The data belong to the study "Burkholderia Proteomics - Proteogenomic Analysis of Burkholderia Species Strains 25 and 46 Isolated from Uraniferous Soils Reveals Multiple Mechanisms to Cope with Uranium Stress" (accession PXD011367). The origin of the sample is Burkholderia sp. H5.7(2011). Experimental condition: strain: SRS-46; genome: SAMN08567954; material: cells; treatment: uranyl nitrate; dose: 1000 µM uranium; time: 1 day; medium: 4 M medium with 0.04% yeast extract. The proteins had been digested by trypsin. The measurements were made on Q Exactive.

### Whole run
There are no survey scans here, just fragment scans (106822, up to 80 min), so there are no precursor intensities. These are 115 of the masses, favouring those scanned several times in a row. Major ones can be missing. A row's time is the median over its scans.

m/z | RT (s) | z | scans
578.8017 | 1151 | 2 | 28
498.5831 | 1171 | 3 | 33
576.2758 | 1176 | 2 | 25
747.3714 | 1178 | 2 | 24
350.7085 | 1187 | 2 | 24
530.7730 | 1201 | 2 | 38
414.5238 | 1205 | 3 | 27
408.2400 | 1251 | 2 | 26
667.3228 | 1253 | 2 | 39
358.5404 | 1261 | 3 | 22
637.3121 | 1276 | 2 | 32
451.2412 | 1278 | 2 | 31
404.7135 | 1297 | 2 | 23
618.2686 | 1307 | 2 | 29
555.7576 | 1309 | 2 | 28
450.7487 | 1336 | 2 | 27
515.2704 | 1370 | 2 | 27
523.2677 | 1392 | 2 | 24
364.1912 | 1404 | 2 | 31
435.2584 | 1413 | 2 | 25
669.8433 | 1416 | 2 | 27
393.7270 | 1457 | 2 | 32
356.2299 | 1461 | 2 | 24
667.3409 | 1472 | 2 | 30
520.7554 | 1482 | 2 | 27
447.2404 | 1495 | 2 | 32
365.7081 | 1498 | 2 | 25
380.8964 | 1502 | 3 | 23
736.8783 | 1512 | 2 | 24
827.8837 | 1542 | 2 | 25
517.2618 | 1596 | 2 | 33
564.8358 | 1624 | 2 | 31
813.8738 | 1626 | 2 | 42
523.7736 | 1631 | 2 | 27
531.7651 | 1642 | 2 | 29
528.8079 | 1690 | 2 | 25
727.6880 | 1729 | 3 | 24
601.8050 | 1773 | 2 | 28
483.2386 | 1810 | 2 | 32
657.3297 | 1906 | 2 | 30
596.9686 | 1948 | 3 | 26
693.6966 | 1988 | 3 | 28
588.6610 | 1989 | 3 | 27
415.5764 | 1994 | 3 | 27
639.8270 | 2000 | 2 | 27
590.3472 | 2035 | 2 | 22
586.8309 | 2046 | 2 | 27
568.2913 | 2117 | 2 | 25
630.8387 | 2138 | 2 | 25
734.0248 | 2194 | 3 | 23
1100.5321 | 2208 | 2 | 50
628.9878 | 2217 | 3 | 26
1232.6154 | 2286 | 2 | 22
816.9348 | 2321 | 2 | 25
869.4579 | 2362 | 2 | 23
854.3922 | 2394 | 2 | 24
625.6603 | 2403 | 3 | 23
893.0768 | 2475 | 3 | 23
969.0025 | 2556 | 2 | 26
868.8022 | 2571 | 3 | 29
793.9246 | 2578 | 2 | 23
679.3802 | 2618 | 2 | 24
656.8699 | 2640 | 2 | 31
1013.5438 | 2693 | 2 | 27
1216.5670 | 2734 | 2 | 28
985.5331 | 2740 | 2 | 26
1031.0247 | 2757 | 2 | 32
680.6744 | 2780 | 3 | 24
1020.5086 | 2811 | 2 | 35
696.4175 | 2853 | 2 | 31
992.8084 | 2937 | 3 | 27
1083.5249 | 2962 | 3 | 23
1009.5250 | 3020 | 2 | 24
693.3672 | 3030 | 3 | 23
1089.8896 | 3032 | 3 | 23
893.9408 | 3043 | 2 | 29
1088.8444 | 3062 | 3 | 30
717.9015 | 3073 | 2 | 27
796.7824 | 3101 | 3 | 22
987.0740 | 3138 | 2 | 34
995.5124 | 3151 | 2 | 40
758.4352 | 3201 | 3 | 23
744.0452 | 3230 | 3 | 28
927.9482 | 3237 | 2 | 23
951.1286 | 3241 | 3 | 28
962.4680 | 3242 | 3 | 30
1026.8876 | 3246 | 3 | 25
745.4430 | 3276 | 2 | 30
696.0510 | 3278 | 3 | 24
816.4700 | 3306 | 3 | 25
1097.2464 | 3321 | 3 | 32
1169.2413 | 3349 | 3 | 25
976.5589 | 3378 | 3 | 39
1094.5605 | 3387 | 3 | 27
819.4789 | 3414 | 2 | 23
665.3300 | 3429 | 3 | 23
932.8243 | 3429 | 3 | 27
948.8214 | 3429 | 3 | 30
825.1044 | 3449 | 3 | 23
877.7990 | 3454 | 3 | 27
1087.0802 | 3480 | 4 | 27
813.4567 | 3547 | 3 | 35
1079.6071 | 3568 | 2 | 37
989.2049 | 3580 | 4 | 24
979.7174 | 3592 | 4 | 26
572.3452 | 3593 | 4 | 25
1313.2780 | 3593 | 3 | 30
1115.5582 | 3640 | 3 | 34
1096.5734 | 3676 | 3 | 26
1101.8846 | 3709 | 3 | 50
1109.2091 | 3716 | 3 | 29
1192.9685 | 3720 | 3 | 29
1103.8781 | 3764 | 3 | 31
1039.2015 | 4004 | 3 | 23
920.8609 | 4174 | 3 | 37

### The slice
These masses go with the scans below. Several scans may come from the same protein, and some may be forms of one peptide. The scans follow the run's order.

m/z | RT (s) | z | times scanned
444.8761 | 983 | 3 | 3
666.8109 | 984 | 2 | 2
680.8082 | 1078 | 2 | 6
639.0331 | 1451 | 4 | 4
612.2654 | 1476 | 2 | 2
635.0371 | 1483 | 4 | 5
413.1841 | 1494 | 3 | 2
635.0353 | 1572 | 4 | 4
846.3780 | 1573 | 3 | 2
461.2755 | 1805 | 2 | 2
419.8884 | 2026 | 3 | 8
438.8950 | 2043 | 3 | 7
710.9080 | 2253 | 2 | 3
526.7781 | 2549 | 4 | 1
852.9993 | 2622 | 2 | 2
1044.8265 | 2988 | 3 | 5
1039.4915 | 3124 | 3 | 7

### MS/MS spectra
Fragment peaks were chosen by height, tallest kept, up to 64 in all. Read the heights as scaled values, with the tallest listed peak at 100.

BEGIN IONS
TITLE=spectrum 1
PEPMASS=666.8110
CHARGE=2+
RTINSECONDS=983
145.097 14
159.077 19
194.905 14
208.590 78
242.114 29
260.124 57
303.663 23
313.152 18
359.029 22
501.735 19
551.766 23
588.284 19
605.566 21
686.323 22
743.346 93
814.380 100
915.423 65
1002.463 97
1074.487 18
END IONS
Best match: SATASTAGGHTSER
Probability correct: 0.99
Other contenders: -
Source protein: Type VI secretion system tube protein Hcp (hcp, A0A106IEA9, Burkholderia ubonensis)
Annotated peaks: b2 159.077, b3-H2O 242.114, b3 260.124, b4-H2O 313.152, y10(2+) 501.735, y6 686.323, y7 743.346, y8 814.380, y9 915.423, y10 1002.463

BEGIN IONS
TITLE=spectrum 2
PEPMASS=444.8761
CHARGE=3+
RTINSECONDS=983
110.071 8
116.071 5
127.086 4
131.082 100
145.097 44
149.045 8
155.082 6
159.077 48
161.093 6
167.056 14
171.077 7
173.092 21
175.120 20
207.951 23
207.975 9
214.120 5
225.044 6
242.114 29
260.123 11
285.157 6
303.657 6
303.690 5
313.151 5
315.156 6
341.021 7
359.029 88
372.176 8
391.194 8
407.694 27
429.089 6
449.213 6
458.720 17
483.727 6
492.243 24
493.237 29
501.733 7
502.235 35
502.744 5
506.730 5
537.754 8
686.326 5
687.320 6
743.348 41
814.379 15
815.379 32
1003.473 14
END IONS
Same neutral mass as scan 1, at another charge and at about the same time. Shared peaks include scan 1's b2, b3, y6, y7, y8 and y10(2+).
Best match: SATASTAGGHTSER
Probability correct: 0.99
Other contenders: -
Source protein: Type VI secretion system tube protein Hcp (hcp, A0A106IEA9, Burkholderia ubonensis)
Annotated peaks: Imm-H 110.071, a2 131.082, AT-CO internal 145.097, AT-H2O internal 155.082, b2 159.077, AT internal 173.092, y1 175.120, b3-H2O 242.114, b3 260.123, b4-H2O 313.151, y5(2+) 315.156, y7(2+) 372.176, y3 391.194, y8(2+) 407.694, y9-H2O(2+) 449.213, y4 492.243, y10(2+) 501.733, y6 686.326, y7 743.348, y8 814.379

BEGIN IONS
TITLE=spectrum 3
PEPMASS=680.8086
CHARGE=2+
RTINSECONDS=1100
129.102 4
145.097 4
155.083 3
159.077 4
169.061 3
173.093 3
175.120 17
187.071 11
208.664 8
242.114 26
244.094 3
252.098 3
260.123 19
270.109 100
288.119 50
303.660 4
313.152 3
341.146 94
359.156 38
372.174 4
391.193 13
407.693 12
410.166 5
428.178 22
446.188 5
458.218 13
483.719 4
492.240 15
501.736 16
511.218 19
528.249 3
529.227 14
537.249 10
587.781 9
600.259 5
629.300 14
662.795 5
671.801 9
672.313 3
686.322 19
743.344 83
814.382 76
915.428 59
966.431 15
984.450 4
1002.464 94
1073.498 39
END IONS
Relative to scan 1, this peptide measures about 28.00 Da heavier. Shared peaks include scan 1's y6, y7, y8, y9, y10 and y10(2+). Moved by the same mass: that scan's b2 to 187.071, b3 to 288.119.
Best match: (+27.99)-SATASTAGGHTSER
Probability correct: 0.85
Other contenders: -
Source protein: Type VI secretion system tube protein Hcp (hcp, A0A106IEA9, Burkholderia ubonensis)
Annotated peaks: AT-CO internal 145.097, AT-H2O internal 155.083, a2 159.077, b2-H2O 169.061, AT internal 173.093, y1 175.120, b2 187.071, a3 260.123, b3-H2O 270.109, b3 288.119, b4-H2O 341.146, b4 359.156, y7(2+) 372.174, y3 391.193, y8(2+) 407.693, b5-H2O 428.178, b5 446.188, y9(2+) 458.218, y4 492.240, y10(2+) 501.736, y11-H2O(2+) 528.249, b12(2+) 529.227, y11(2+) 537.249, y12(2+) 587.781, b7-H2O 600.259, y5 629.300, p-H2O(2+) 671.801, y6 686.322, y7 743.344, y8 814.382, y9 915.428, y10-H2O 984.450, y10 1002.464, y11 1073.498

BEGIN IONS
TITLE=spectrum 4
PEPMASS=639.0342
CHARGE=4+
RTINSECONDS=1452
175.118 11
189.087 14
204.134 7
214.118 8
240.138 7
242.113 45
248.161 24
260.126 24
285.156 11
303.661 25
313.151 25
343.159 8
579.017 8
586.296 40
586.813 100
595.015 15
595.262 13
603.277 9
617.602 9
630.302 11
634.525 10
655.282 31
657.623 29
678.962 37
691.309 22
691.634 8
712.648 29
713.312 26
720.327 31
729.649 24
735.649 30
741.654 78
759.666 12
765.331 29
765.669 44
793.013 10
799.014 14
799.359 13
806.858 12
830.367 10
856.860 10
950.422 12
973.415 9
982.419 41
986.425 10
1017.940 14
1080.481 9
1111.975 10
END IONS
Compared with scan 2, the neutral mass is about 1220.50 Da heavier. The peaks in common include scan 2's b3. Shifted by that mass, divided by the ion's charge: that scan's y7(2+) to 982.419 (y17(2+) here), y8(2+) to 1017.940 (y18(2+) here), y10(2+) to 1111.975 (y20(2+) here).
Best match: SATASTAGGHTSERC(+57.02)EHGDM(+15.99)VFTK
Probability correct: 0.90
Other contenders: -
Source protein: Type VI secretion system tube protein Hcp (hcp, A0A106IEA9, Burkholderia ubonensis)
Annotated peaks: ST internal 189.087, b3-H2O 242.113, y2 248.161, b3 260.126, b4-H2O 313.151, p-H2O(4+) 634.525, y17(3+) 655.282, y18(3+) 678.962, y19(3+) 712.648, y20(3+) 741.654, y21(3+) 765.331, y21(3+)+i 765.669, y22(3+) 799.014, y14(2+) 856.860, y8 950.422, y17-H2O(2+) 973.415, y17(2+) 982.419, y18(2+) 1017.940, y20(2+) 1111.975

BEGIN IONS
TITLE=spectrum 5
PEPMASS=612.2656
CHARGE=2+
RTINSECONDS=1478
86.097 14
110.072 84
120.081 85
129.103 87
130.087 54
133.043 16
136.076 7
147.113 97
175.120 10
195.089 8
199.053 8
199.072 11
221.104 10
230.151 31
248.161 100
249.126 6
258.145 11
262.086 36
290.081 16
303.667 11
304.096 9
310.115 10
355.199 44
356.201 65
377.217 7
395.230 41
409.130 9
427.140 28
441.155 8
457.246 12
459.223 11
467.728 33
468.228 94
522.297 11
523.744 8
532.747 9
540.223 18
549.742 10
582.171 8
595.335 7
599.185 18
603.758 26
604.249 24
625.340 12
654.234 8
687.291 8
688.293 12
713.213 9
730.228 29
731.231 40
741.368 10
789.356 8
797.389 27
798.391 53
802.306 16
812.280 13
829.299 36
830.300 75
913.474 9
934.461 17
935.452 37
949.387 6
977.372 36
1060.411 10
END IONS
Best match: C(+57.02)EHGDMVFTK
Probability correct: 0.99
Other contenders: -
Source protein: Type VI secretion system tube protein Hcp (hcp, A0A106IEA9, Burkholderia ubonensis)
Annotated peaks: Imm-H 110.072, Imm-F 120.081, y1-H2O 129.103, y1-NH3 130.087, a1 133.043, y1 147.113, HG internal 195.089, y2-H2O 230.151, y2 248.161, FT internal 249.126, a2 262.086, b2 290.081, GDM internal 304.096, HGD internal 310.115, y3-H2O 377.217, y3 395.230, b3-H2O 409.130, b3 427.140, HGDM internal 441.155, y8(2+) 467.728, b5 599.185, y5 625.340, b6 730.228, y7 797.389, b7 829.299

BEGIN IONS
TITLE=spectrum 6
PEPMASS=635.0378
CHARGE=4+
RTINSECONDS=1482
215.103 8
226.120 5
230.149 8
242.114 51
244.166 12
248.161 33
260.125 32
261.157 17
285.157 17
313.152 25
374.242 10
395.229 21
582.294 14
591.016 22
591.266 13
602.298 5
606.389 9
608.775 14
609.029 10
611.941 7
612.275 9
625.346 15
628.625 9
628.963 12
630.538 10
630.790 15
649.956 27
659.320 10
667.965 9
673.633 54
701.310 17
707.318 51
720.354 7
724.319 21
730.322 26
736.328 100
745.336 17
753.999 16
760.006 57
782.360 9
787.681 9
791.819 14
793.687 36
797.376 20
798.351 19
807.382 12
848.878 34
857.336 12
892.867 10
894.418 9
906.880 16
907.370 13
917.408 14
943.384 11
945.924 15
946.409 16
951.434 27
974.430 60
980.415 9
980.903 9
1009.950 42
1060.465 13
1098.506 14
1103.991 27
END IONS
Against scan 4, this peptide measures about 15.99 Da lighter. Shared peaks include scan 4's b3 and y2. Moved by the same mass, divided by the ion's charge: scan 4's y14(2+) to 848.878, y17(2+) to 974.430, y17(3+) to 649.956, y18(2+) to 1009.950, y18(3+) to 673.633.
Best match: SATASTAGGHTSERC(+57.02)EHGDMVFTK
Probability correct: 0.99
Other contenders: -
Source protein: Type VI secretion system tube protein Hcp (hcp, A0A106IEA9, Burkholderia ubonensis)
Annotated peaks: y2-H2O 230.149, b3-H2O 242.114, y2 248.161, b3 260.125, b4-H2O 313.152, y3 395.229, y15(3+) 611.941, y15(3+)+i 612.275, y5 625.346, p-H2O(4+) 630.538, p-H2O(4+)+i 630.790, y17(3+) 649.956, y18(3+) 673.633, y19(3+) 707.318, y20(3+) 736.328, y21(3+) 760.006, y22(3+) 793.687, y13(2+) 798.351, y14(2+) 848.878, y15(2+) 917.408, y16(2+) 945.924, y17(2+) 974.430, y18(2+) 1009.950, y19(2+) 1060.465, y20(2+) 1103.991

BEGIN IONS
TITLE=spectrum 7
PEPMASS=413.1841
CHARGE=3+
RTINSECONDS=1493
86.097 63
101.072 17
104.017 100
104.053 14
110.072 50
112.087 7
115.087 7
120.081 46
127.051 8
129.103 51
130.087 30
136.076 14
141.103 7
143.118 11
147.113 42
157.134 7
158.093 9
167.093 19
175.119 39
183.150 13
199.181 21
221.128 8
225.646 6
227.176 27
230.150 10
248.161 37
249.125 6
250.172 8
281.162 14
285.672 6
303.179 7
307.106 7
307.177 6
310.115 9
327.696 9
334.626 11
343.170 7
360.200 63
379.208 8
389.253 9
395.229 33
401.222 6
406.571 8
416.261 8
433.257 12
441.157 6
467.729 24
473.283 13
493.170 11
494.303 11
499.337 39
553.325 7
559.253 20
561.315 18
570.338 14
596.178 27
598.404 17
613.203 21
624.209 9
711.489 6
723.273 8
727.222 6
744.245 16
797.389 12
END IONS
Compared with scan 5, this peptide measures about 14.01 Da heavier. The peaks in common include scan 5's y1, y2, y3, y7 and y8(2+). Moved by the same mass: scan 5's b3 to 441.157, b5 to 613.203, b6 to 744.245.
Best match: C(+57.02)E(+14.02)HGDMVFTK
Probability correct: 0.90
Other contenders: -
Source protein: Type VI secretion system tube protein Hcp (hcp, A0A106IEA9, Burkholderia ubonensis)
Annotated peaks: Imm-M 104.053, Imm-H 110.072, Imm-F 120.081, y1-H2O 129.103, y1-NH3 130.087, y1 147.113, y2-H2O 230.150, y2 248.161, b5(2+) 307.106, HGD internal 310.115, y3 395.229, b3 441.157, y8(2+) 467.729, y4 494.303, b5 613.203, b6 744.245, y7 797.389

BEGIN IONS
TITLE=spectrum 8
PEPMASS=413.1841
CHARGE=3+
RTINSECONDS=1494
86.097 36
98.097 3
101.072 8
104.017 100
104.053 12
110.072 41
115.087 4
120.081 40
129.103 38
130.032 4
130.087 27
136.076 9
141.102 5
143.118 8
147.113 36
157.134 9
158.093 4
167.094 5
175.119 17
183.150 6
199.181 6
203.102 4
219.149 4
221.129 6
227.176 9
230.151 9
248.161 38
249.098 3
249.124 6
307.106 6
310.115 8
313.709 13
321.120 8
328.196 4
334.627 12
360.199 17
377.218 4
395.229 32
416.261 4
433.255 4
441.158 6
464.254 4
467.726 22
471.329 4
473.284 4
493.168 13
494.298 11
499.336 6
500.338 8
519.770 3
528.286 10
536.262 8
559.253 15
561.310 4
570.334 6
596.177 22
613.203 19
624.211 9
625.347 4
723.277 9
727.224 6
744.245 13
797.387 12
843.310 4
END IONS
Same precursor as scan 7 and at about the same time. Recurring here: scan 7's b5(2+), b6, y1, y2, y3, y4, y7 and y8(2+).
Best match: C(+57.02)E(+14.02)HGDMVFTK
Probability correct: 0.90
Other contenders: -
Source protein: Type VI secretion system tube protein Hcp (hcp, A0A106IEA9, Burkholderia ubonensis)
Annotated peaks: Imm-M 104.053, Imm-H 110.072, Imm-F 120.081, y1-H2O 129.103, y1-NH3 130.087, y1 147.113, FT-CO internal 221.129, y2-H2O 230.151, y2 248.161, FT internal 249.124, b5(2+) 307.106, HGD internal 310.115, y3-H2O 377.218, y3 395.229, b3 441.158, y8(2+) 467.726, y4 494.298, b5 613.203, b6 744.245, y7 797.387, b7 843.310

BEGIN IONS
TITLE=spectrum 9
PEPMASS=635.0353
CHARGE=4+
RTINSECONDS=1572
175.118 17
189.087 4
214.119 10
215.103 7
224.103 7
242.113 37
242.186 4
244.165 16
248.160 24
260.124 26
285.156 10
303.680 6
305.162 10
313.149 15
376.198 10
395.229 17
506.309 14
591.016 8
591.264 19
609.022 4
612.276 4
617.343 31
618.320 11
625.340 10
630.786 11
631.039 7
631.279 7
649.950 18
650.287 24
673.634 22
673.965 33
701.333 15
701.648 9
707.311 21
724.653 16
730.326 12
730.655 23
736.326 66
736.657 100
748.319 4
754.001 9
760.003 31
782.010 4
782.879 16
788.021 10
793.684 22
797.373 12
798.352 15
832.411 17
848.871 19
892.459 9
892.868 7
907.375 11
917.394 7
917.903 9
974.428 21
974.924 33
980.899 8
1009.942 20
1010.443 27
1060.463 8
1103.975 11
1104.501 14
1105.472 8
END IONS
The same precursor as scan 6. The peaks in common include that scan's y18(2+), y18(3+), y19(2+), y19(3+), y20(2+), y20(3+), y21(3+) and y22(3+).
Best match: SATASTAGGHTSERC(+57.02)EHGDMVFTK
Probability correct: 0.99
Other contenders: -
Source protein: Type VI secretion system tube protein Hcp (hcp, A0A106IEA9, Burkholderia ubonensis)
Annotated peaks: ST internal 189.087, b3-H2O 242.113, y2 248.160, b3 260.124, b4-H2O 313.149, y3 395.229, y5 625.340, p-NH3(4+) 630.786, p-NH3(4+)+i 631.039, y17(3+) 649.950, y17(3+)+i 650.287, y18(3+) 673.634, y18(3+)+i 673.965, y19(3+) 707.311, y20(3+) 736.326, y20(3+)+i 736.657, y21(3+) 760.003, y22(3+) 793.684, y7 797.373, y13(2+) 798.352, y14(2+) 848.871, y15(2+) 917.394, y15(2+)+i 917.903, y17(2+) 974.428, y17(2+)+i 974.924, y18(2+) 1009.942, y18(2+)+i 1010.443, y19(2+) 1060.463, y20(2+) 1103.975

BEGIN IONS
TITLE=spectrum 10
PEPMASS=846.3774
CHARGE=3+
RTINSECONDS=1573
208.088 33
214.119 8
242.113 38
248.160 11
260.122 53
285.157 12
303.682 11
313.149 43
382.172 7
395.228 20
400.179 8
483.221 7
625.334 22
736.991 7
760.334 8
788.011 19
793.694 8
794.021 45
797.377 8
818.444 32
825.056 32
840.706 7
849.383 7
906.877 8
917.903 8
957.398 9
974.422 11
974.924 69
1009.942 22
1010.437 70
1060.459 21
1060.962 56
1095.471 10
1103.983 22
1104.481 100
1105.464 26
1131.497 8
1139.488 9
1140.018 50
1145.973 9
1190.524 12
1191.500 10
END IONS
The same neutral mass as scan 9, at another charge and at about the same time. Recurring here: scan 9's y2, y3, y5, y7, y17(2+), y18(2+), y19(2+) and y20(2+).
Best match: SATASTAGGHTSERC(+57.02)EHGDMVFTK
Probability correct: 0.90
Other contenders: -
Source protein: Type VI secretion system tube protein Hcp (hcp, A0A106IEA9, Burkholderia ubonensis)
Annotated peaks: b3-H2O 242.113, y2 248.160, b3 260.122, b4-H2O 313.149, y3 395.228, b5-H2O 400.179, y5 625.334, y7 797.377, p-NH3(3+) 840.706, y17(2+) 974.422, y18(2+) 1009.942, y19(2+) 1060.459, y20-NH3(2+) 1095.471, y20(2+) 1103.983, y21(2+) 1139.488

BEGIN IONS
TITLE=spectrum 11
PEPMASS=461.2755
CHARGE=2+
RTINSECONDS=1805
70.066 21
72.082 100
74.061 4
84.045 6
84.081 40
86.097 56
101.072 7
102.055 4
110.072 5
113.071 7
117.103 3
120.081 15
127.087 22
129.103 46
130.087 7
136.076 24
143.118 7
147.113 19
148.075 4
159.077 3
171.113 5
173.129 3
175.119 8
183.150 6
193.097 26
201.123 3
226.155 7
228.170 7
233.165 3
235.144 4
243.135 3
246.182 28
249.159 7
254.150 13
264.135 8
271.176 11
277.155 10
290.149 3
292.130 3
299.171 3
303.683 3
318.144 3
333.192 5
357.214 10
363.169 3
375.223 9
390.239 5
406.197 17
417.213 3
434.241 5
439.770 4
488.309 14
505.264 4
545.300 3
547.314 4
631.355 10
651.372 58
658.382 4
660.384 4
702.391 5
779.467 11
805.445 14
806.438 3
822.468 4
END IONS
Best match: (+43.01)-VKYLEVK
Probability correct: 0.55
Other contenders: VK(+43.01)YLEVK - 0.30
These differ only in where the modification sits.
Source protein: Type VI secretion system tube protein Hcp (hcp, A0A106IEA9, Burkholderia ubonensis)
Annotated peaks, taking the likeliest candidate: Imm-V 72.082, Imm-E-H2O 84.045, Imm-K-NH3 84.081, Imm-L/I 86.097, Imm-E 102.055, y1-H2O 129.103, y1-NH3 130.087, Imm-Y 136.076, y1 147.113, y2-H2O 228.170, LE internal 243.135, y2 246.182, YL-CO internal 249.159, b2-NH3 254.150, b2 271.176, YL internal 277.155, y3-H2O 357.214, y3 375.223, y6(2+) 390.239, YLE internal 406.197, b3-NH3 417.213, b3 434.241, y4 488.309, YLEV internal 505.264, y5 651.372, y6 779.467

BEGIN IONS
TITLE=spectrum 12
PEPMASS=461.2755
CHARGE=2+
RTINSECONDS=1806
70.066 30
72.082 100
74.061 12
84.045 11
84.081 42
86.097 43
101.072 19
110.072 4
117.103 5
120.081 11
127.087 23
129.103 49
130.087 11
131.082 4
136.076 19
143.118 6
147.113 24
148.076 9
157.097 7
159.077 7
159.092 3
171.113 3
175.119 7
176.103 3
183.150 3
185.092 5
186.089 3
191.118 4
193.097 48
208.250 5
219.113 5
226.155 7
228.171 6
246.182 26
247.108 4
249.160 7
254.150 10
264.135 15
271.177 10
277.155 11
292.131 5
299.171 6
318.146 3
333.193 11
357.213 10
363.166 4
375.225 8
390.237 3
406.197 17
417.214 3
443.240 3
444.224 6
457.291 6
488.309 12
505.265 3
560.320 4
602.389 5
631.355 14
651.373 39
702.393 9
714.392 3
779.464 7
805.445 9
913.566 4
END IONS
Best match: (+43.01)-VKYLEVK
Probability correct: 0.65
Other contenders: VK(+43.01)YLEVK - 0.25
These differ only in where the modification sits.
Source protein: Type VI secretion system tube protein Hcp (hcp, A0A106IEA9, Burkholderia ubonensis)
Annotated peaks, taking the likeliest candidate: Imm-V 72.082, Imm-E-H2O 84.045, Imm-K-NH3 84.081, Imm-L/I 86.097, y1-H2O 129.103, y1-NH3 130.087, Imm-Y 136.076, y1 147.113, y2-H2O 228.171, y2 246.182, b2-NH3 254.150, b2 271.177, y3-H2O 357.213, y3 375.225, y6(2+) 390.237, YLE internal 406.197, b3-NH3 417.214, y4 488.309, YLEV internal 505.265, y5 651.373, y6 779.464

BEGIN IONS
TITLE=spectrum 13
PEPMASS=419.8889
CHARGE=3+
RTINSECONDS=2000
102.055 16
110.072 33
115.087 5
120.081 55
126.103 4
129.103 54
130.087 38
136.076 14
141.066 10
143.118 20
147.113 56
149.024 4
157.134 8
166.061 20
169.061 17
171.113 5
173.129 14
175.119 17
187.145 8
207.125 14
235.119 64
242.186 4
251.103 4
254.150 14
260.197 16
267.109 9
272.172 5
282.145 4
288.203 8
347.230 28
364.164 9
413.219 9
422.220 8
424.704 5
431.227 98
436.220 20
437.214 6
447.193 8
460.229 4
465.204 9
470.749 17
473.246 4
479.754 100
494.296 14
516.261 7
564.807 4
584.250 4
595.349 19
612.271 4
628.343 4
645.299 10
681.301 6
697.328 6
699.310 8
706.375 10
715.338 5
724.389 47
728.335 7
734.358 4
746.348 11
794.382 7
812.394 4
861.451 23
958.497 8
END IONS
Best match: EGLPHETFSLK
Probability correct: 0.99
Other contenders: -
Source protein: Type VI secretion system tube protein Hcp (hcp, A0A106IEA9, Burkholderia ubonensis)
Annotated peaks: a1 102.055, Imm-H 110.072, Imm-F 120.081, y1-H2O 129.103, y1-NH3 130.087, GL-CO internal 143.118, y1 147.113, b2-H2O 169.061, GL internal 171.113, PH-CO internal 207.125, PH internal 235.119, y2-H2O 242.186, y2 260.197, HE internal 267.109, b3-H2O 282.145, y3 347.230, PHE internal 364.164, y7-H2O(2+) 422.220, y7(2+) 431.227, y8-H2O(2+) 470.749, y8(2+) 479.754, y4 494.296, b5-H2O 516.261, y10(2+) 564.807, y5 595.349, b6-H2O 645.299, PHETFS internal 699.310, y6-H2O 706.375, y6 724.389, b7-H2O 746.348, y7 861.451, y8 958.497

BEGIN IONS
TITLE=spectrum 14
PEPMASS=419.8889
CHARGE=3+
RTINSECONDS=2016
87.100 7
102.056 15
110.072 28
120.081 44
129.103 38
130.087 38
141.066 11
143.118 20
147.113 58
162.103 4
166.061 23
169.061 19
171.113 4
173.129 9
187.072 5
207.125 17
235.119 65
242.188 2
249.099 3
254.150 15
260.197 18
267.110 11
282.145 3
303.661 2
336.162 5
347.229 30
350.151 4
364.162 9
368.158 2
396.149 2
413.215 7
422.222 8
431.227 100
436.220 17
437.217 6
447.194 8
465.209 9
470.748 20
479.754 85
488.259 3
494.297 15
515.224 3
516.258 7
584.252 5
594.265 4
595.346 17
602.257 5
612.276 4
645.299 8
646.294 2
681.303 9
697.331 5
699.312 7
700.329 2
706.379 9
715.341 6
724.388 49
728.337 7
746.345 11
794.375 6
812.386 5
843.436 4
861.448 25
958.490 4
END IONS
The same precursor as scan 13 and at about the same time. Shared peaks include that scan's y2, y3, y4, y5, y6, y7, y7(2+) and y8(2+).
Best match: EGLPHETFSLK
Probability correct: 0.99
Other contenders: -
Source protein: Type VI secretion system tube protein Hcp (hcp, A0A106IEA9, Burkholderia ubonensis)
Annotated peaks: a1 102.056, Imm-H 110.072, Imm-F 120.081, y1-H2O 129.103, y1-NH3 130.087, GL-CO internal 143.118, y1 147.113, b2-H2O 169.061, GL internal 171.113, b2 187.072, PH-CO internal 207.125, PH internal 235.119, y2-H2O 242.188, HE-H2O internal 249.099, y2 260.197, HE internal 267.110, b3-H2O 282.145, y3 347.229, PHE internal 364.162, HET internal 368.158, y7-H2O(2+) 422.222, y7(2+) 431.227, PHET internal 465.209, y8-H2O(2+) 470.748, y8(2+) 479.754, y4 494.297, HETF internal 515.224, b5-H2O 516.258, y5 595.346, PHETF internal 612.276, b6-H2O 645.299, PHETFS internal 699.312, y6-H2O 706.379, y6 724.388, b7-H2O 746.345, y7-H2O 843.436, y7 861.448

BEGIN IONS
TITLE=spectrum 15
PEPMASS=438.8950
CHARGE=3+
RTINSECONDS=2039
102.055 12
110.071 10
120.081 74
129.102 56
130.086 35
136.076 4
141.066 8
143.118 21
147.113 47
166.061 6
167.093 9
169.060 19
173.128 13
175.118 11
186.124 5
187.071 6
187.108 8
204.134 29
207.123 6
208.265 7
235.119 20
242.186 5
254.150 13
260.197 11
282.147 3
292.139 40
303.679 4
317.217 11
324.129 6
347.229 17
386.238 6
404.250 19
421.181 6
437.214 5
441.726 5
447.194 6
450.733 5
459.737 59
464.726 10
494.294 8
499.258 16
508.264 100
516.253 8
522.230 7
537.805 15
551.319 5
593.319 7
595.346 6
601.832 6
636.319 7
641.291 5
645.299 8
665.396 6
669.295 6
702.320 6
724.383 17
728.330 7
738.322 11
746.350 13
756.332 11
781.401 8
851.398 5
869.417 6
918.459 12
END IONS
Compared with scan 13, the neutral mass is about 57.02 Da heavier. Shared peaks include that scan's y1, y2, y3, y4, y5 and y6. Shifted by that mass, divided by the ion's charge: scan 13's y7 to 918.459, y7(2+) to 459.737, y8(2+) to 508.264, y10(2+) to 593.319.
Best match: EGLPH(+57.02)ETFSLK
Probability correct: 0.50
Other contenders: EGLPHE(+57.02)TFSLK - 0.20
These differ only in where the modification sits.
Source protein: Type VI secretion system tube protein Hcp (hcp, A0A106IEA9, Burkholderia ubonensis), if the peptide is right
Annotated peaks, taking the likeliest candidate: a1 102.055, Imm-H 110.071, Imm-F 120.081, y1-H2O 129.102, y1-NH3 130.086, y1 147.113, b2-H2O 169.060, b2 187.071, y2-H2O 242.186, y2 260.197, b3-H2O 282.147, PH(+57.02) internal 292.139, H(+57.02)E internal 324.129, y3 347.229, PH(+57.02)E internal 421.181, y7-H2O(2+) 450.733, y7(2+) 459.737, y4 494.294, y8-H2O(2+) 499.258, y8(2+) 508.264, PH(+57.02)ET internal 522.230, y10(2+) 593.319, y5 595.346, PH(+57.02)ETF internal 669.295, b6-H2O 702.320, y6 724.383, PH(+57.02)ETFS internal 756.332, y7 918.459

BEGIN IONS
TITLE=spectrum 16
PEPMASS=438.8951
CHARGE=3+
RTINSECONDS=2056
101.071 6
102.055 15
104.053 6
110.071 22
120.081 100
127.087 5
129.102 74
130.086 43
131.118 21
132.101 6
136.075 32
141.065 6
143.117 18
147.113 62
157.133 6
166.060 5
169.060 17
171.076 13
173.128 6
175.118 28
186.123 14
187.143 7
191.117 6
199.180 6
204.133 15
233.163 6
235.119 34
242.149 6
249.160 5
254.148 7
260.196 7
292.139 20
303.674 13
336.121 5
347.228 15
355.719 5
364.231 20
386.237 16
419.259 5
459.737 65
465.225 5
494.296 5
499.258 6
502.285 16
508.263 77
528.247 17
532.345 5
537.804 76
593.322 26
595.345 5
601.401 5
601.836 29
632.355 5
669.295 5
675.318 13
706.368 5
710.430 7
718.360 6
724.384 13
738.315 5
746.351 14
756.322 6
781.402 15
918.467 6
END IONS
Relative to scan 13, the neutral mass is about 57.02 Da heavier. Shared peaks include scan 13's y1, y2, y3, y4, y5 and y6. Moved by the same mass, divided by the ion's charge: scan 13's y7 to 918.467, y7(2+) to 459.737, y8(2+) to 508.263.
Best match: EGLPH(+57.02)ETFSLK
Probability correct: 0.70
Other contenders: -
Source protein: Type VI secretion system tube protein Hcp (hcp, A0A106IEA9, Burkholderia ubonensis), if the peptide is right
Annotated peaks: a1 102.055, Imm-H 110.071, Imm-F 120.081, y1-H2O 129.102, y1-NH3 130.086, y1 147.113, b2-H2O 169.060, y2 260.196, PH(+57.02) internal 292.139, y3 347.228, y7(2+) 459.737, y4 494.296, y8-H2O(2+) 499.258, y8(2+) 508.263, b9(2+) 528.247, y5 595.345, PH(+57.02)ETF internal 669.295, y6 724.384, y7 918.467

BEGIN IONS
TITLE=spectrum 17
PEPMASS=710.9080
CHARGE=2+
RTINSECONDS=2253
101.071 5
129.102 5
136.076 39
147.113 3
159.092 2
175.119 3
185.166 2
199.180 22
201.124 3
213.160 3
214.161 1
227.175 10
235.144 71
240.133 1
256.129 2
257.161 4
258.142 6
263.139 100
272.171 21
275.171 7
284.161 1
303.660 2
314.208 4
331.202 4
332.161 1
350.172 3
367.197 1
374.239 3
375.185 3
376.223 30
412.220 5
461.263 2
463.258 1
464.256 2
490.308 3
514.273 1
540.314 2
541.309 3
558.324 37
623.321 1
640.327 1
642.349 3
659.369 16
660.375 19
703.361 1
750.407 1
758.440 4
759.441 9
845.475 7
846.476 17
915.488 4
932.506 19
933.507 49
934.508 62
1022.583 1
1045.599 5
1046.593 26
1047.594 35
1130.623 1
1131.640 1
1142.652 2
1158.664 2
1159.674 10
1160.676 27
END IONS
Best match: YVIISSVTPSVQK
Probability correct: 0.99
Other contenders: -
Source protein: Type VI secretion system tube protein Hcp (hcp, A0A106IEA9, Burkholderia ubonensis)
Annotated peaks: Imm-Q 101.071, y1-H2O 129.102, Imm-Y 136.076, y1 147.113, VI-CO internal 185.166, II-CO internal 199.180, IS internal 201.124, VI internal 213.160, II internal 227.175, a2 235.144, y2-H2O 257.161, y2-NH3 258.142, b2 263.139, y2 275.171, PSV internal 284.161, IIS internal 314.208, y3 374.239, SSVT internal 375.185, b3 376.223, PSVQ internal 412.220, y5-H2O 540.314, y5 558.324, y6-NH3 642.349, y6 659.369, y7 758.440, y8 845.475, y9 932.506, y11 1158.664

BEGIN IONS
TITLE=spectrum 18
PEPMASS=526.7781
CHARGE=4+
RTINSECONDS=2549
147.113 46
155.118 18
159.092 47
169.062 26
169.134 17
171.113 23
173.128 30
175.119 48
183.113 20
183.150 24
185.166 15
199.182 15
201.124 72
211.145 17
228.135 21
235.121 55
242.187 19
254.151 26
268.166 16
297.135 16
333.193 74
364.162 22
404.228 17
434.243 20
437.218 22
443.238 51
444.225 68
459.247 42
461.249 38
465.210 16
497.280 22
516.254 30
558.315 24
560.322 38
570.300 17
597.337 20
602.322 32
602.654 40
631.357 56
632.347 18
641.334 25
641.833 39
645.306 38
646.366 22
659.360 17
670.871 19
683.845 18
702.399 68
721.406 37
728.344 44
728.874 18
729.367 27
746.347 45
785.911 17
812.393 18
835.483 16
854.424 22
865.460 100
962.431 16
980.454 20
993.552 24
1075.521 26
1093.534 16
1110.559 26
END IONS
Best match: EGLPHETFSLKYAAVQWK
Probability correct: 0.99
Other contenders: -
Source protein: Type VI secretion system tube protein Hcp (hcp, A0A106IEA9, Burkholderia ubonensis)
Annotated peaks: y1 147.113, Imm-W 159.092, b2-H2O 169.062, GL internal 171.113, SL-CO internal 173.128, SL-H2O internal 183.113, LP-CO internal 183.150, SL internal 201.124, LP internal 211.145, VQ internal 228.135, PH internal 235.121, LK internal 242.187, GLP internal 268.166, y2 333.193, PHE internal 364.162, KYAA internal 434.243, y3-H2O 443.238, y3-NH3 444.225, y3 461.249, PHET internal 465.210, y8(2+) 497.280, b5-H2O 516.254, y4 560.322, y10(2+) 597.337, y15(3+) 602.322, y15(3+)+i 602.654, y5 631.357, b6-H2O 645.306, y11(2+) 670.871, y6 702.399, y12(2+) 721.406, b7-H2O 746.347, y13(2+) 785.911, y7 865.460, b9-H2O 980.454, y8 993.552, b10-H2O 1093.534

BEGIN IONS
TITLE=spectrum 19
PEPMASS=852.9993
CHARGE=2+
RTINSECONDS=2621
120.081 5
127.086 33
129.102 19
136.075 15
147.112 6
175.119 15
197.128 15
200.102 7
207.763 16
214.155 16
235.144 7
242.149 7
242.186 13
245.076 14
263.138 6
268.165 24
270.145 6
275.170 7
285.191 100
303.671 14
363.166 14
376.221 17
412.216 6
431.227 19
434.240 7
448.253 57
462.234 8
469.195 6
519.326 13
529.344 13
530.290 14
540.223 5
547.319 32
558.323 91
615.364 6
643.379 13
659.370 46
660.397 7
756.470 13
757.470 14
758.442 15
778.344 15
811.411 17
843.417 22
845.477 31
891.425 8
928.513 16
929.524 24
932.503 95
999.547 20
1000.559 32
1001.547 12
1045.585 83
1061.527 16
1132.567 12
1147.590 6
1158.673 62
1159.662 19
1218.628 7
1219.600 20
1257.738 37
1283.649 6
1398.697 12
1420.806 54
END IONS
Compared with scan 17, this peptide measures about 284.18 Da heavier. Shared peaks include scan 17's y1, y2, y5, y6, y7, y8, y9 and y11. Moved by the same mass: that scan's b2 to 547.319 (b4 here).
Best match: LK(+43.01)YVIISSVTPSVQK
Probability correct: 0.90
Other contenders: -
Source protein: Type VI secretion system tube protein Hcp (hcp, A0A106IEA9, Burkholderia ubonensis)
Annotated peaks: y1-H2O 129.102, Imm-Y 136.075, y1 147.112, YV-CO internal 235.144, YV internal 263.138, b2-NH3 268.165, y2 275.170, b2 285.191, YVI internal 376.221, PSVQ internal 412.216, b3-NH3 431.227, K(+43.01)YV internal 434.240, b3 448.253, a4 519.326, b4-NH3 530.290, b4 547.319, y5 558.323, b5-NH3 643.379, y6 659.370, b6-NH3 756.470, y7 758.442, y8 845.477, y9 932.503, y10 1045.585, y11 1158.673, y12 1257.738, y13 1420.806

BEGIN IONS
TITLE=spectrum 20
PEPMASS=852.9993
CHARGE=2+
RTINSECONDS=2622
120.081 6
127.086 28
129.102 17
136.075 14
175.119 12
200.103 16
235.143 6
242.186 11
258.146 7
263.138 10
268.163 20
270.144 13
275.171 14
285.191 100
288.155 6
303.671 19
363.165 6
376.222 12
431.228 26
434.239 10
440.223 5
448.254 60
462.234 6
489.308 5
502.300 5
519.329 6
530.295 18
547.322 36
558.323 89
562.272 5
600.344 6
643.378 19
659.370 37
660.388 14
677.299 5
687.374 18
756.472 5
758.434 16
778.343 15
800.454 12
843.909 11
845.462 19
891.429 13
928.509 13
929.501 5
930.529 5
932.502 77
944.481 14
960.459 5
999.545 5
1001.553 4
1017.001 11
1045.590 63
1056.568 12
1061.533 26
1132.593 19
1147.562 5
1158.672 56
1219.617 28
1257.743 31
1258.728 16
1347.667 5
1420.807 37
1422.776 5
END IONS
Same precursor as scan 19 and at about the same time. Shared peaks include that scan's y6, y7, y8, y9, y10, y11, y12 and y13.
Best match: LK(+43.01)YVIISSVTPSVQK
Probability correct: 0.90
Other contenders: -
Source protein: Type VI secretion system tube protein Hcp (hcp, A0A106IEA9, Burkholderia ubonensis)
Annotated peaks: y1-H2O 129.102, Imm-Y 136.075, YV-CO internal 235.143, y2-NH3 258.146, YV internal 263.138, b2-NH3 268.163, ISS-H2O internal 270.144, y2 275.171, b2 285.191, ISS internal 288.155, YVI internal 376.222, b3-NH3 431.228, K(+43.01)YV internal 434.239, b3 448.254, YVII internal 489.308, a4 519.329, b4-NH3 530.295, b4 547.322, y5 558.323, b5-NH3 643.378, y6 659.370, b6-NH3 756.472, y7 758.434, y8 845.462, b8-NH3 930.529, y9 932.502, y10 1045.590, y11 1158.672, y12 1257.743, y13 1420.807

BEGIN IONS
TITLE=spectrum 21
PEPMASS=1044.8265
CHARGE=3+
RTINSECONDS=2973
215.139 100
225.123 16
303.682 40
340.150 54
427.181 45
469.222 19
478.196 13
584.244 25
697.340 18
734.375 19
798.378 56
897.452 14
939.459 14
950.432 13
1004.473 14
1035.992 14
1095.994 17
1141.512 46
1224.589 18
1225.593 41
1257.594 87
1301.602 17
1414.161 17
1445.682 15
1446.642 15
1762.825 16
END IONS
Best match: EIDSSSPLLYQHASGGTTFDEVTIDFM(+15.99)R
Probability correct: 0.90
Other contenders: -
Source protein: Type VI secretion system tube protein Hcp (hcp, A0A106IEA9, Burkholderia ubonensis)
Annotated peaks: a2 215.139, b2-H2O 225.123, b3-H2O 340.150, b4-H2O 427.181, y3 469.222, y4 584.244, y5 697.340, y6 798.378, y7 897.452, y17(2+) 950.432, y19(2+) 1095.994, y9 1141.512, y10-CH4SO 1224.589, y22(2+) 1257.594, y26(2+) 1445.682, y16 1762.825

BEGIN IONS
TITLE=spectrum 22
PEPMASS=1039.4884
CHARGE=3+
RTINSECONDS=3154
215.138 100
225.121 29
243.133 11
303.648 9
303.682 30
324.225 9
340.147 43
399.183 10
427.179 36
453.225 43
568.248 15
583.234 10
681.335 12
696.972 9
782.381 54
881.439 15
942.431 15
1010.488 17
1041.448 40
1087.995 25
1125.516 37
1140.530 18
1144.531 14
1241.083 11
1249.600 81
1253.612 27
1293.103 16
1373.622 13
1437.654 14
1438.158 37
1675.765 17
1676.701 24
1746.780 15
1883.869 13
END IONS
Compared with scan 21, the neutral mass is about 16.01 Da lighter. Shifted by that mass: that scan's y5 to 681.335, y6 to 782.381, y7 to 881.439, y9 to 1125.516, y16 to 1746.780.
Best match: EIDSSSPLLYQHASGGTTFDEVTIDFMR
Probability correct: 0.99
Other contenders: -
Source protein: Type VI secretion system tube protein Hcp (hcp, A0A106IEA9, Burkholderia ubonensis)
Annotated peaks: a2 215.138, b2-H2O 225.121, b2 243.133, PLL internal 324.225, b3-H2O 340.147, b4-H2O 427.179, y3 453.225, y4 568.248, y5 681.335, y6 782.381, y7 881.439, y17(2+) 942.431, y8 1010.488, y19(2+) 1087.995, y9 1125.516, y20(2+) 1144.531, y22-NH3(2+) 1241.083, y22(2+) 1249.600, y23(2+) 1293.103, y11 1373.622, y26(2+) 1437.654, y26(2+)+i 1438.158, y15 1675.765, y16 1746.780, y17 1883.869

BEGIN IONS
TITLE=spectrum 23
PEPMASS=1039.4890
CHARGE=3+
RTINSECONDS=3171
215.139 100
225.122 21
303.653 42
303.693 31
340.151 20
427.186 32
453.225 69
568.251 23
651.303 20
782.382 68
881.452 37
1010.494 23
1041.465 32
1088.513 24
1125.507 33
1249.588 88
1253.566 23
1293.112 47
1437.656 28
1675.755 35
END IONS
Same precursor as scan 22 and at about the same time. The peaks in common include scan 22's y6, y7, y8, y9, y15, y22(2+), y23(2+) and y26(2+).
Best match: EIDSSSPLLYQHASGGTTFDEVTIDFMR
Probability correct: 0.90
Other contenders: -
Source protein: Type VI secretion system tube protein Hcp (hcp, A0A106IEA9, Burkholderia ubonensis)
Annotated peaks: a2 215.139, b2-H2O 225.122, b3-H2O 340.151, y3 453.225, y4 568.251, y6 782.382, y7 881.452, y8 1010.494, y9 1125.507, y22(2+) 1249.588, y23(2+) 1293.112, y26(2+) 1437.656, y15 1675.755

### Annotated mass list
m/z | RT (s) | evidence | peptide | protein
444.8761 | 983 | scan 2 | SATASTAGGHTSER | hcp
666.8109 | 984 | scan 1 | SATASTAGGHTSER | hcp
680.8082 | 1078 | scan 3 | (+27.99)-SATASTAGGHTSER | hcp
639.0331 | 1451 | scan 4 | SATASTAGGHTSERC(+57.02)EHGDM(+15.99)VFTK | hcp
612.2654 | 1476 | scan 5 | C(+57.02)EHGDMVFTK | hcp
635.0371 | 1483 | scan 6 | SATASTAGGHTSERC(+57.02)EHGDMVFTK | hcp
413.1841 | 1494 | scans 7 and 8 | C(+57.02)E(+14.02)HGDMVFTK | hcp
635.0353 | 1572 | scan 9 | SATASTAGGHTSERC(+57.02)EHGDMVFTK | hcp
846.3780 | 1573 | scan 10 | SATASTAGGHTSERC(+57.02)EHGDMVFTK | hcp
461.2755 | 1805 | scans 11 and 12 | (+43.01)-VKYLEVK (site uncertain) | hcp
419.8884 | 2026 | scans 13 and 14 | EGLPHETFSLK | hcp
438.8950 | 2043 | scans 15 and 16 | EGLPH(+57.02)ETFSLK (uncertain) | hcp, if the peptide is right
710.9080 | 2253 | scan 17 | YVIISSVTPSVQK | hcp
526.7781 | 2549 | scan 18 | EGLPHETFSLKYAAVQWK | hcp
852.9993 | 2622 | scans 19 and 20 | LK(+43.01)YVIISSVTPSVQK | hcp
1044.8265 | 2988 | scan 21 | EIDSSSPLLYQHASGGTTFDEVTIDFM(+15.99)R | hcp
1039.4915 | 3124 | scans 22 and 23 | EIDSSSPLLYQHASGGTTFDEVTIDFMR | hcp

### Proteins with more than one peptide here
- Scans 1, 2, 3, 4, 5, 6, 7, 8, 9, 10, 11, 12, 13, 14, 17, 18, 19, 20, 21, 22 and 23: 9 peptides of Type VI secretion system tube protein Hcp (hcp, A0A106IEA9, Burkholderia ubonensis). These scans cover residues 40-91 and 99-138 of its 167 residues. Scans 15 and 16 may belong here too.